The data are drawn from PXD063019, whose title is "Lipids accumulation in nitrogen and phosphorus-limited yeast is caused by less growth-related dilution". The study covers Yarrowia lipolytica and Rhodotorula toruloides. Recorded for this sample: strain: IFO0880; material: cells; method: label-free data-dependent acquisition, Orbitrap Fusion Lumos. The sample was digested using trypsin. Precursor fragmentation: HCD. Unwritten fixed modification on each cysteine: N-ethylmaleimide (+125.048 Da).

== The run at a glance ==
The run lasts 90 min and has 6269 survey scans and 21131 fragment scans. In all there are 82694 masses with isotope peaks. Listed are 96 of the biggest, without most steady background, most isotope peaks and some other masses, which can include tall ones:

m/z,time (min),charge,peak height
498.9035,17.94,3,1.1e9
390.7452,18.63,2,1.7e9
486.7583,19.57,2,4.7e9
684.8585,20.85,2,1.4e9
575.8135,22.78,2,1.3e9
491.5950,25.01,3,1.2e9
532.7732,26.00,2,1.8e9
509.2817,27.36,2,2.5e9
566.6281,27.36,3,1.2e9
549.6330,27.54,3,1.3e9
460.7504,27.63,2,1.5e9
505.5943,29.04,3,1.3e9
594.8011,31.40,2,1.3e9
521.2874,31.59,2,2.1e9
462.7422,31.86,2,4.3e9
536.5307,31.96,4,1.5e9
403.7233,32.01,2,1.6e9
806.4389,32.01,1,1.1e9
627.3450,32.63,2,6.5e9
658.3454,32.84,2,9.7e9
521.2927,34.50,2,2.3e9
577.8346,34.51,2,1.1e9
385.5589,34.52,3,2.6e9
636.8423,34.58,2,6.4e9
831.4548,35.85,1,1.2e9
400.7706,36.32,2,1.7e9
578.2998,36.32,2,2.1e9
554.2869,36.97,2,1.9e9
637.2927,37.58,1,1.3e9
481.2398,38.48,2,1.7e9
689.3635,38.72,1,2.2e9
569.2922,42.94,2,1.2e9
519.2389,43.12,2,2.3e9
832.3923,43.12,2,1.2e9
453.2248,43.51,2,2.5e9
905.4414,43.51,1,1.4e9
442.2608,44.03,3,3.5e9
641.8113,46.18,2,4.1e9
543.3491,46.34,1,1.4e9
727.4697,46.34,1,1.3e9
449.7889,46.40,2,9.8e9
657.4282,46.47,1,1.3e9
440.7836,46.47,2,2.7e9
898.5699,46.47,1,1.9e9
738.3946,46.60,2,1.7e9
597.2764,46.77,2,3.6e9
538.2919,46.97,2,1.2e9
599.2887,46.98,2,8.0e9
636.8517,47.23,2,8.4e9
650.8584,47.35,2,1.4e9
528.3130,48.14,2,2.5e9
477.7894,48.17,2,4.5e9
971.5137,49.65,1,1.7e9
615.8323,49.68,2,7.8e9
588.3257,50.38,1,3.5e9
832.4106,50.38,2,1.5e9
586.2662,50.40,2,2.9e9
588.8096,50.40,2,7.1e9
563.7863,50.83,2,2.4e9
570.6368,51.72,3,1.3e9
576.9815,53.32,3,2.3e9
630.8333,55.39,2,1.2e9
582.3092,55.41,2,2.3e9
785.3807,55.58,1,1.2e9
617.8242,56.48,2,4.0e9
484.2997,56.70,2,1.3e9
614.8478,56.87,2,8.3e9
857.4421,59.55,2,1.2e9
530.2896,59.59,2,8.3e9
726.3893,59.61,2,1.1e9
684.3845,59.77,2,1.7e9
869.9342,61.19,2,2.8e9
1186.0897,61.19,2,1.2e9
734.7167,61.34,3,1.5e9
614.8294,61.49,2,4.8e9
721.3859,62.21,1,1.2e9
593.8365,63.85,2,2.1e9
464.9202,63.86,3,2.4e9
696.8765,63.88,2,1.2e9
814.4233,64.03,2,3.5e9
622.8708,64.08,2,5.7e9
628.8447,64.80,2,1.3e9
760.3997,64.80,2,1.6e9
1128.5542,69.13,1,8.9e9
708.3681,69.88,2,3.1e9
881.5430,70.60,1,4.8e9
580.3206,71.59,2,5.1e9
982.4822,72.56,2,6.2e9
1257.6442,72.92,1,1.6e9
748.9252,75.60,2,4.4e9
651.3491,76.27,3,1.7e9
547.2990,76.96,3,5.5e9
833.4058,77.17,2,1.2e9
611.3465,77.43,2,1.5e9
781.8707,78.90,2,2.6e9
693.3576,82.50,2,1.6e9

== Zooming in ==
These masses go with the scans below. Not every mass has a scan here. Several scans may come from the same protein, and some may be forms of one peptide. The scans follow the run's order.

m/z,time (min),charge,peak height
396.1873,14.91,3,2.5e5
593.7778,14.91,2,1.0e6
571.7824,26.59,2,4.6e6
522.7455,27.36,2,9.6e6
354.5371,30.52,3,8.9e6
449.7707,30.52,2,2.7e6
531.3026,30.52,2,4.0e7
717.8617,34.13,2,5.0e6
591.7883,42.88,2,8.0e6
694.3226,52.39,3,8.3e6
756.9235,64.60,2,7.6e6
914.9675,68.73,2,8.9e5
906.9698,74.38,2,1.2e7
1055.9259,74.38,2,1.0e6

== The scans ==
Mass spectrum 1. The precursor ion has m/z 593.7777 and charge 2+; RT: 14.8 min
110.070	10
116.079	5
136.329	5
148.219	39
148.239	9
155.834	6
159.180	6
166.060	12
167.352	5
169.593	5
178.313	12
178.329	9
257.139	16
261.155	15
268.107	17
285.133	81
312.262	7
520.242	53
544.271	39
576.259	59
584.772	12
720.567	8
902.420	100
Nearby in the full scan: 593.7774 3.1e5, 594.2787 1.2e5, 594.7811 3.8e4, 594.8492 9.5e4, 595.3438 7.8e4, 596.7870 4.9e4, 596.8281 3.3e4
Interpreted peaks: H immonium at 110.070 | a2 at 257.139 | y3 at 261.155 | b2 at 285.133 | y11(2+) at 520.242 | y6 at 544.271 | precursor-18(2+) at 584.772 | y10 at 902.420
Candidates: {"FHGEATPGEGGK": "90%"}
From: Alpha-1,4 glucan phosphorylase (FGENESH: predicted gene_5.446, A0A0K3CEU2)

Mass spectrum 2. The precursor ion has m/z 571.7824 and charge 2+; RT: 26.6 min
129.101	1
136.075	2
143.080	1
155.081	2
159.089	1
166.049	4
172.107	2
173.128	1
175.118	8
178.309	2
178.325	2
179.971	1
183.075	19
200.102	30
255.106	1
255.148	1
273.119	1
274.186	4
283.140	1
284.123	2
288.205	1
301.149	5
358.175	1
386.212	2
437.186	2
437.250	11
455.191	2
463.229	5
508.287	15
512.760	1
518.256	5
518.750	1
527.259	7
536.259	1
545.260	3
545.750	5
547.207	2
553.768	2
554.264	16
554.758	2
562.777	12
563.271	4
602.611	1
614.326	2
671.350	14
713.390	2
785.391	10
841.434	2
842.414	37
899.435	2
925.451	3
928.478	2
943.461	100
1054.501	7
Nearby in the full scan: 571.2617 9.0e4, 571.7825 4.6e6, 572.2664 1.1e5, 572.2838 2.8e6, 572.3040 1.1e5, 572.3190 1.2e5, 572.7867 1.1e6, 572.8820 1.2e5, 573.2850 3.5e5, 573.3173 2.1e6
Interpreted peaks: Y immonium at 136.075 | a2 at 172.107 | y1 at 175.118 | b2-17 at 183.075 | b2 at 200.102 | int TGN-18 at 255.106 | int TGN at 273.119 | y2 at 274.186 | b3-18 at 283.140 | b3-17 at 284.123 | b3 at 301.149 | b4 at 358.175 | y3 at 437.250 | b5-17 at 455.191 | y8-18(2+) at 463.229 | y4 at 508.287 | y9-18(2+) at 527.259 | y9(2+) at 536.259 | precursor-18(2+) at 562.777 | precursor-17(2+) at 563.271 | y5 at 671.350 | y6 at 785.391 | y7 at 842.414 | y8-18 at 925.451 | y8 at 943.461 | y9-17 at 1054.501
Candidates: {"AQTGNYAYVR": "99%"}
From: Alkaline extracellular protease (XPR2, P09230, Yarrowia lipolytica)
Further peaks fit a co-eluting peptide: AAASGAVEVGPGR [z=2] - b2 at 143.080 | y4 at 386.212 | y6 at 614.326 | y7 at 713.390 | y10 at 928.478

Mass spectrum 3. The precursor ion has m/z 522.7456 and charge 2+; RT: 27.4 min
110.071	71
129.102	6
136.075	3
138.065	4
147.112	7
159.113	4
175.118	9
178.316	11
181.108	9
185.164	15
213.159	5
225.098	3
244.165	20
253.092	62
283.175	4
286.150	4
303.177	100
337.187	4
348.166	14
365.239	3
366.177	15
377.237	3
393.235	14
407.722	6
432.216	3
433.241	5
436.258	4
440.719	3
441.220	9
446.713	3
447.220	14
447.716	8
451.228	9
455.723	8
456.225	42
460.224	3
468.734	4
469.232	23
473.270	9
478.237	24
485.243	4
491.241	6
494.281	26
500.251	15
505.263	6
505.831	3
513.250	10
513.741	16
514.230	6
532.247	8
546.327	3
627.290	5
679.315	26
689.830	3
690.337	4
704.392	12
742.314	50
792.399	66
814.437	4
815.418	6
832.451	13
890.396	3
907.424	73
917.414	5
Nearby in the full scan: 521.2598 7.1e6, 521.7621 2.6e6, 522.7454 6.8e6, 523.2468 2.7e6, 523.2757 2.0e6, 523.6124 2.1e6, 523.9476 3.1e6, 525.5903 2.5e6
Interpreted peaks: H immonium at 110.071 | y1 at 175.118 | a2 at 225.098 | b2 at 253.092 | y2-17 at 286.150 | y2 at 303.177 | b3-18 at 348.166 | b3 at 366.177 | b4 at 513.250 | precursor-18(2+) at 513.741 | precursor-17(2+) at 514.230 | y4 at 532.247 | b5 at 627.290 | y5 at 679.315 | b6 at 742.314 | y6 at 792.399 | y7-17 at 890.396 | y7 at 907.424
Candidates: {"HDLFNDQR": "99%"}
From: Uncharacterized protein (FGENESH: predicted gene_8.75, A0A0K3CF81)
Further peaks fit a co-eluting peptide: VIQSAISQAK [z=2] - y1 at 147.112 | b2 at 213.159 | y4 at 433.241 | y5 at 546.327 | y7 at 704.392 | y8 at 832.451

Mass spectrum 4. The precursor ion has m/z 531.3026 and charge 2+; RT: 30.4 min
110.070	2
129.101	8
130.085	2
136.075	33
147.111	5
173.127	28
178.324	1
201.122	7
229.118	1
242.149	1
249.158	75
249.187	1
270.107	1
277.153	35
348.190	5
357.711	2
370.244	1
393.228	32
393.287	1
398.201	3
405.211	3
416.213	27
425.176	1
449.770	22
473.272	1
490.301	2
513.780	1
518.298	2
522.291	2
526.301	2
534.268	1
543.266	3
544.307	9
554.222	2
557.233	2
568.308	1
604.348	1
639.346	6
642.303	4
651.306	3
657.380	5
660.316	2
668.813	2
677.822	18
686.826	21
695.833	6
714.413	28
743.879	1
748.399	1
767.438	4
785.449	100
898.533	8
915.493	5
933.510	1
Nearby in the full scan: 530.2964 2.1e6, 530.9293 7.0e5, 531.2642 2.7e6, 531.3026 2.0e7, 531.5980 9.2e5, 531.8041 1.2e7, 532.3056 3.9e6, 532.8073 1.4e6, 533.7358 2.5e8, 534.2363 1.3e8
Interpreted peaks: y1-18 at 129.101 | y1-17 at 130.085 | Y immonium at 136.075 | y1 at 147.111 | int LAG at 242.149 | a2 at 249.158 | int PGD at 270.107 | b2 at 277.153 | b3 at 348.190 | y7(2+) at 357.711 | int AGLK at 370.244 | y8(2+) at 393.228 | y4-18 at 398.201 | b4 at 405.211 | y4 at 416.213 | y9(2+) at 449.770 | a5 at 490.301 | b5 at 518.298 | precursor-18(2+) at 522.291 | y5-18 at 526.301 | y5 at 544.307 | y7 at 714.413 | y8-18 at 767.438 | y8 at 785.449 | y9 at 898.533 | b9 at 915.493
Candidates: {"YLAGLKPGDK": "99%"}
From: assimilatory sulfite reductase (NADPH) (AAT19DRAFT_10374, A0A2T0A0H7)

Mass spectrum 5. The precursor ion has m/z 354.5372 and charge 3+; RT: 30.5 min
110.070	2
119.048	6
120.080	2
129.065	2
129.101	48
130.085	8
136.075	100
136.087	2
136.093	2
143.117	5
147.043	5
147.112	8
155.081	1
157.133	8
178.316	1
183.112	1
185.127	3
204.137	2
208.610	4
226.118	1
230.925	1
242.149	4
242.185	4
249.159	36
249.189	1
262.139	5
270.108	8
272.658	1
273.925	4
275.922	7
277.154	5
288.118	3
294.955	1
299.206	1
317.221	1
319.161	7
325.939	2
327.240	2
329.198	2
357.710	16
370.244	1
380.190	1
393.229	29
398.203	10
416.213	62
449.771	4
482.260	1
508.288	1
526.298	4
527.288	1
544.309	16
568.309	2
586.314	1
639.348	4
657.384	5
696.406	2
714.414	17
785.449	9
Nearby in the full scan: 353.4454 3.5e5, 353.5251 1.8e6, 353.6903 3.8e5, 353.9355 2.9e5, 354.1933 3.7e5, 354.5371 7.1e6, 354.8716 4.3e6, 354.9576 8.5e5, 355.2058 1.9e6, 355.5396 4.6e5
Same neutral mass as scan 4, at another charge and at about the same time. Recurring here: that scan's y1, y4, y5, y7, y7(2+), y8, y8(2+) and y9(2+).
Interpreted peaks: int AG at 129.065 | y1-18 at 129.101 | y1-17 at 130.085 | Y immonium at 136.075 | y1 at 147.112 | int PG at 155.081 | int LA-28 at 157.133 | int LA at 185.127 | y4(2+) at 208.610 | int LAG at 242.149 | int LK at 242.185 | a2 at 249.159 | y2 at 262.139 | int PGD at 270.108 | y5(2+) at 272.658 | b2 at 277.154 | int GLK at 299.206 | y3 at 319.161 | y6(2+) at 329.198 | y7(2+) at 357.710 | int AGLK at 370.244 | y8(2+) at 393.229 | y4-18 at 398.203 | y4 at 416.213 | y9(2+) at 449.771 | y5-18 at 526.298 | y5 at 544.309 | y7-18 at 696.406 | y7 at 714.414 | y8 at 785.449
Candidates: {"YLAGLKPGDK": "99%"}
From: assimilatory sulfite reductase (NADPH) (AAT19DRAFT_10374, A0A2T0A0H7)

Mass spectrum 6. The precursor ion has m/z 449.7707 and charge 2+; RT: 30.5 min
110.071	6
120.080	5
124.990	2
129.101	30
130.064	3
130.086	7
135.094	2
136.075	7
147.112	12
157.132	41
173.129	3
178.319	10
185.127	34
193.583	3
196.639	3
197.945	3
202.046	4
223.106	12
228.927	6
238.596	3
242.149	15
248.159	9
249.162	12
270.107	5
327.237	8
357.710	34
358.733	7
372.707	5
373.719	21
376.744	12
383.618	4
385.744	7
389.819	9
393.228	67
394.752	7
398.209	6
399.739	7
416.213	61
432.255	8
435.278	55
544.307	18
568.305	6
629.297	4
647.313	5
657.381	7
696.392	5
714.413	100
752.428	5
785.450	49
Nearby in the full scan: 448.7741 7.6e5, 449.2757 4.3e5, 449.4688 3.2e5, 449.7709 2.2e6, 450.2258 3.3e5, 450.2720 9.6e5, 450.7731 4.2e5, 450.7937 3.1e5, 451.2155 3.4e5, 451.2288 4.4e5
Compared with scan 5, the neutral mass is about 163.06 Da lighter. The two peak together, so the shorter may have broken off the longer in the ion source. The peaks in common include that scan's y1, y4, y5, y7, y7(2+), y8 and y8(2+).
Interpreted peaks: y1-18 at 129.101 | y1-17 at 130.086 | y1 at 147.112 | a2 at 157.132 | b2 at 185.127 | b3 at 242.149 | int PGD at 270.107 | y7(2+) at 357.710 | y8(2+) at 393.228 | y4 at 416.213 | y5 at 544.307 | y7 at 714.413 | b8 at 752.428 | y8 at 785.450
Candidates: {"LAGLKPGDK": "99%"}
From: assimilatory sulfite reductase (NADPH) (AAT19DRAFT_10374, A0A2T0A0H7)

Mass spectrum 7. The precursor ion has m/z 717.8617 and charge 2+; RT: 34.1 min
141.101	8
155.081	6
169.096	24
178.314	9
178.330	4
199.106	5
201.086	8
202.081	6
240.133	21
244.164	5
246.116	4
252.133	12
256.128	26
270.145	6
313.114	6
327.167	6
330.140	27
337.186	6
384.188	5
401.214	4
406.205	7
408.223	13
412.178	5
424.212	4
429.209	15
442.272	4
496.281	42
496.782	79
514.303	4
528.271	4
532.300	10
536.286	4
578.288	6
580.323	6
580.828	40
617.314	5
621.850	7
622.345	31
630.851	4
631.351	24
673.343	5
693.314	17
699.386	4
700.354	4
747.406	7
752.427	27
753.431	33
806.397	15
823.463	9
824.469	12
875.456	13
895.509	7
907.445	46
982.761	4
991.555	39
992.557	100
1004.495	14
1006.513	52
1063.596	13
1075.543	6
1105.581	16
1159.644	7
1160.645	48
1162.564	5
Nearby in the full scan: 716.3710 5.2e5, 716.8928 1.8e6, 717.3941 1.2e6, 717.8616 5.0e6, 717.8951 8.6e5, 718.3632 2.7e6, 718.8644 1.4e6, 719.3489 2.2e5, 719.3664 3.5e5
Interpreted peaks: b2 at 202.081 | b3-17 at 313.114 | b3 at 330.140 | a4 at 401.214 | b4-17 at 412.178 | b4 at 429.209 | b5 at 528.271 | y5 at 578.288 | y6 at 693.314 | y7 at 806.397 | y8 at 907.445 | y9 at 1006.513 | y10 at 1105.581
Candidates: {"SNQVVTLDSTSQR": "99%"}
From: BY PROTMAP: gi|472583398|gb|EMS21041.1| biotin-[acetyl-CoA-carboxylase] ligase [Rhodosporidium toruloides NP11] gi|647401696|emb|CDR48051.1| RHTO0S16e00188g1_1 [Rhodosporidium toruloides] (FGENESH: predicted gene_9.114, A0A0K3CJR9)

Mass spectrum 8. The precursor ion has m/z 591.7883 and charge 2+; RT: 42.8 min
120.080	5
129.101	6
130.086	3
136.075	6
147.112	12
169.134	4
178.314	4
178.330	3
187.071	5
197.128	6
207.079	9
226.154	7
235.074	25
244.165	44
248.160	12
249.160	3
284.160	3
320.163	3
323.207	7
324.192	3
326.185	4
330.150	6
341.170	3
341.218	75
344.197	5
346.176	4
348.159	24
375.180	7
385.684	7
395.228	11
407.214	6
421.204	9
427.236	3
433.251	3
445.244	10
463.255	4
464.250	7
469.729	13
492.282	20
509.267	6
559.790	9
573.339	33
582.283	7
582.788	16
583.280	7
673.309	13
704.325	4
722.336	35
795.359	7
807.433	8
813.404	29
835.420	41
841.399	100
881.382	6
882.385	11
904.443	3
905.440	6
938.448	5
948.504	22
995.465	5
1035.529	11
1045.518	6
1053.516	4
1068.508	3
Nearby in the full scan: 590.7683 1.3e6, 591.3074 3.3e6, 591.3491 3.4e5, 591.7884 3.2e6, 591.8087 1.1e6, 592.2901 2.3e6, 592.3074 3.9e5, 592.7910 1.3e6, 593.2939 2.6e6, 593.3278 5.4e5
Interpreted peaks: y1-18 at 129.101 | y1-17 at 130.086 | Y immonium at 136.075 | y1 at 147.112 | a2 at 207.079 | y2-18 at 226.154 | b2 at 235.074 | y2 at 244.165 | b3-64 at 284.160 | a3 at 320.163 | b3-18 at 330.150 | b3 at 348.159 | y4 at 464.250 | y9-18(2+) at 509.267 | precursor-64(2+) at 559.790 | precursor-18(2+) at 582.788 | precursor-17(2+) at 583.280 | y6-18 at 704.325 | y6 at 722.336 | y7 at 835.420 | y8 at 948.504 | y9 at 1035.529
Candidates: {"M[Oxidation]SLIEEGYPK": "99%"}
From: Alpha-1,4 glucan phosphorylase (FGENESH: predicted gene_5.446, A0A0K3CEU2)

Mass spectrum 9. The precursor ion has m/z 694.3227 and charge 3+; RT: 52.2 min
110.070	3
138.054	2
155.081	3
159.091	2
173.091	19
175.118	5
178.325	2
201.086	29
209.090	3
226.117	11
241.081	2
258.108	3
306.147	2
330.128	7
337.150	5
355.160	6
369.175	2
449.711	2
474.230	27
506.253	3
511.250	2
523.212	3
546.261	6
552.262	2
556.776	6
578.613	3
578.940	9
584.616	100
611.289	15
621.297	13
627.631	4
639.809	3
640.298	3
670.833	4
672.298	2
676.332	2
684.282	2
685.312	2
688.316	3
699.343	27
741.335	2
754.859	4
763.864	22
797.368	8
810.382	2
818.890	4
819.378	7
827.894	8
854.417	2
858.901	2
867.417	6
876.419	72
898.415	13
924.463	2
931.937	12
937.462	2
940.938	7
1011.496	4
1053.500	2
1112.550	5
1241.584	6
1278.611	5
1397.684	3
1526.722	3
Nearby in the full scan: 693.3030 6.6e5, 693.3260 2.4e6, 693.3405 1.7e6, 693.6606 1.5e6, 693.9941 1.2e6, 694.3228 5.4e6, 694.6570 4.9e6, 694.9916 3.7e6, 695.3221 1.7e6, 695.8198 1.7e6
Interpreted peaks: H immonium at 110.070 | W immonium at 159.091 | a2 at 173.091 | y1 at 175.118 | b2 at 201.086 | int PQ at 226.117 | int QE at 258.108 | y5(2+) at 306.147 | b3 at 330.128 | int EPQ-18 at 337.150 | int EPQ at 355.160 | y7(2+) at 449.711 | y4 at 474.230 | y8(2+) at 506.253 | int PQEGV at 511.250 | y9(2+) at 556.776 | y15(3+) at 584.616 | y5 at 611.289 | y10(2+) at 621.297 | y16(3+) at 627.631 | y11(2+) at 670.833 | b6 at 684.282 | precursor-18(3+) at 688.316 | y12(2+) at 699.343 | y13-18(2+) at 754.859 | y13(2+) at 763.864 | y6 at 797.368 | y14-18(2+) at 818.890 | y14-17(2+) at 819.378 | y14(2+) at 827.894 | y15-18(2+) at 867.417 | y15(2+) at 876.419 | y7 at 898.415 | y16-18(2+) at 931.937 | y16(2+) at 940.938 | y8 at 1011.496 | y9 at 1112.550 | y10 at 1241.584 | y12 at 1397.684 | y13 at 1526.722
Candidates: {"AEEPQEGVETLTWHPSDR": "99%"}
From: SMC hinge domain-containing protein (FGENESH: predicted gene_18.27, A0A0K3CSK1)

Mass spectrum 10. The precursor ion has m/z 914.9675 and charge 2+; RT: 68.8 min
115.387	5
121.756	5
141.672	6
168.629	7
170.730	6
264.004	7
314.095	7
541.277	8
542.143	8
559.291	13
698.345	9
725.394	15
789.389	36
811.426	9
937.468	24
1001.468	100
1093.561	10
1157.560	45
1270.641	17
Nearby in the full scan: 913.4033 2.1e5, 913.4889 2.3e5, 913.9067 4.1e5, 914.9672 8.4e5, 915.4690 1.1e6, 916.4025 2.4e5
Interpreted peaks: b5-18 at 541.277 | b5 at 559.291 | y7-64 at 725.394 | y7 at 789.389 | y9-64 at 937.468 | y9 at 1001.468 | y11-64 at 1093.561 | y11 at 1157.560 | y12 at 1270.641
Candidates: {"LLNSMIGVPDPTM[Oxidation]TPAR": "90%"}
From: Uncharacterized protein (FGENESH: predicted gene_8.75, A0A0K3CF81)

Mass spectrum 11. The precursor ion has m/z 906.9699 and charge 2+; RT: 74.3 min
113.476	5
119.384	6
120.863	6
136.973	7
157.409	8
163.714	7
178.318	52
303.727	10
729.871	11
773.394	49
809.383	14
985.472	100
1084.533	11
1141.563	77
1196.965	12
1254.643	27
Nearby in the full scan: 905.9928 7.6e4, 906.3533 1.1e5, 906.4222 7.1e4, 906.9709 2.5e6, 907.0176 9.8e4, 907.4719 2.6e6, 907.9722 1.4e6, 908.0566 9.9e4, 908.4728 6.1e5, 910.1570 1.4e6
Compared with scan 10, this peptide measures about 16.00 Da lighter. Moved by the same mass: scan 10's y7 to 773.394, y9 to 985.472, y11 to 1141.563, y12 to 1254.643.
Interpreted peaks: y7 at 773.394 | y9 at 985.472 | y10 at 1084.533 | y11 at 1141.563 | y12 at 1254.643
Candidates: {"LLNSMIGVPDPTMTPAR": "90%"}
From: Uncharacterized protein (FGENESH: predicted gene_8.75, A0A0K3CF81)

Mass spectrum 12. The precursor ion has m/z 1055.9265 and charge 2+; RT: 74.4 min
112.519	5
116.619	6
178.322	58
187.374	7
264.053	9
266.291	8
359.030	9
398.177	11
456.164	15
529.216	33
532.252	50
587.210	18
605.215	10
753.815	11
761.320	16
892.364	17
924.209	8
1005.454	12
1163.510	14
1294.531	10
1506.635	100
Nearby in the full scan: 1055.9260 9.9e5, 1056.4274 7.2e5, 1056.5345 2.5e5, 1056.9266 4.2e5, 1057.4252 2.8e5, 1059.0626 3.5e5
Interpreted peaks: b7-18 at 456.164 | y4 at 532.252 | b8-18 at 587.210 | b8 at 605.215 | y13(2+) at 753.815 | y6 at 761.320 | y7 at 892.364 | y8 at 1005.454 | y10 at 1163.510 | y13 at 1506.635
Candidates: {"MGGGGGGMPDMSALMNDPEMR": "90%"}
From: BY PROTMAP: gi|472581914|gb|EMS19622.1| tetratricopeptide repeat containing protein [Rhodosporidium toruloides NP11] gi|647394959|emb|CDR36195.1| RHTO0S01e16336g1_1 [Rhodosporidium toruloides] (FGENESH: predicted gene_1.747, A0A0K3CCJ5)

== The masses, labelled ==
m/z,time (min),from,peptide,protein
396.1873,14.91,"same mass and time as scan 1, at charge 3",FHGEATPGEGGK,"Alpha-1,4 glucan phosphorylase (A0A0K3CEU2)"
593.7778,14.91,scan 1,FHGEATPGEGGK,"Alpha-1,4 glucan phosphorylase (A0A0K3CEU2)"
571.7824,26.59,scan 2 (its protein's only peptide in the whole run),AQTGNYAYVR,XPR2 (rests on one peptide)
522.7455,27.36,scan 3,HDLFNDQR,Uncharacterized protein (A0A0K3CF81)
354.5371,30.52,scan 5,YLAGLKPGDK,assimilatory sulfite reductase (NADPH) (A0A2T0A0H7)
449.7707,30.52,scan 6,LAGLKPGDK,assimilatory sulfite reductase (NADPH) (A0A2T0A0H7)
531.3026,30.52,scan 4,YLAGLKPGDK,assimilatory sulfite reductase (NADPH) (A0A2T0A0H7)
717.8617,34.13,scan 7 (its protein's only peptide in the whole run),SNQVVTLDSTSQR,BY PROTMAP: gi|472583398|gb|EMS21041.1| biotin-[acetyl-CoA-carboxylase] ligase [Rhodosporidium toruloides NP11] gi|647401696|emb|CDR48051.1| RHTO0S16e00188g1_1 [Rhodosporidium toruloides] (A0A0K3CJR9) (rests on one peptide)
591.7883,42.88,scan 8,M[Oxidation]SLIEEGYPK,"Alpha-1,4 glucan phosphorylase (A0A0K3CEU2)"
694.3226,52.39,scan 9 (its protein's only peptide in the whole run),AEEPQEGVETLTWHPSDR,SMC hinge domain-containing protein (A0A0K3CSK1) (rests on one peptide)
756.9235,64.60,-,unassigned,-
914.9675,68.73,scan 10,LLNSMIGVPDPTM[Oxidation]TPAR,Uncharacterized protein (A0A0K3CF81)
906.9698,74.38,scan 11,LLNSMIGVPDPTMTPAR,Uncharacterized protein (A0A0K3CF81)
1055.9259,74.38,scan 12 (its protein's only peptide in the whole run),MGGGGGGMPDMSALMNDPEMR,BY PROTMAP: gi|472581914|gb|EMS19622.1| tetratricopeptide repeat containing protein [Rhodosporidium toruloides NP11] gi|647394959|emb|CDR36195.1| RHTO0S01e16336g1_1 [Rhodosporidium toruloides] (A0A0K3CCJ5) (rests on one peptide)

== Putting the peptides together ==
- Scans 1 and 8: 2 peptides of Alpha-1,4 glucan phosphorylase (FGENESH: predicted gene_5.446, A0A0K3CEU2). These scans cover residues 577-588 and 798-807 of its 1205 residues.
- Scans 3, 10 and 11: 2 peptides of Uncharacterized protein (FGENESH: predicted gene_8.75, A0A0K3CF81). These scans cover residues 615-622 and 1030-1046 of its 1235 residues.
- Scans 4, 5 and 6: 2 peptides of assimilatory sulfite reductase (NADPH) (AAT19DRAFT_10374, A0A2T0A0H7). These scans cover residues 905-914 of its 1427 residues.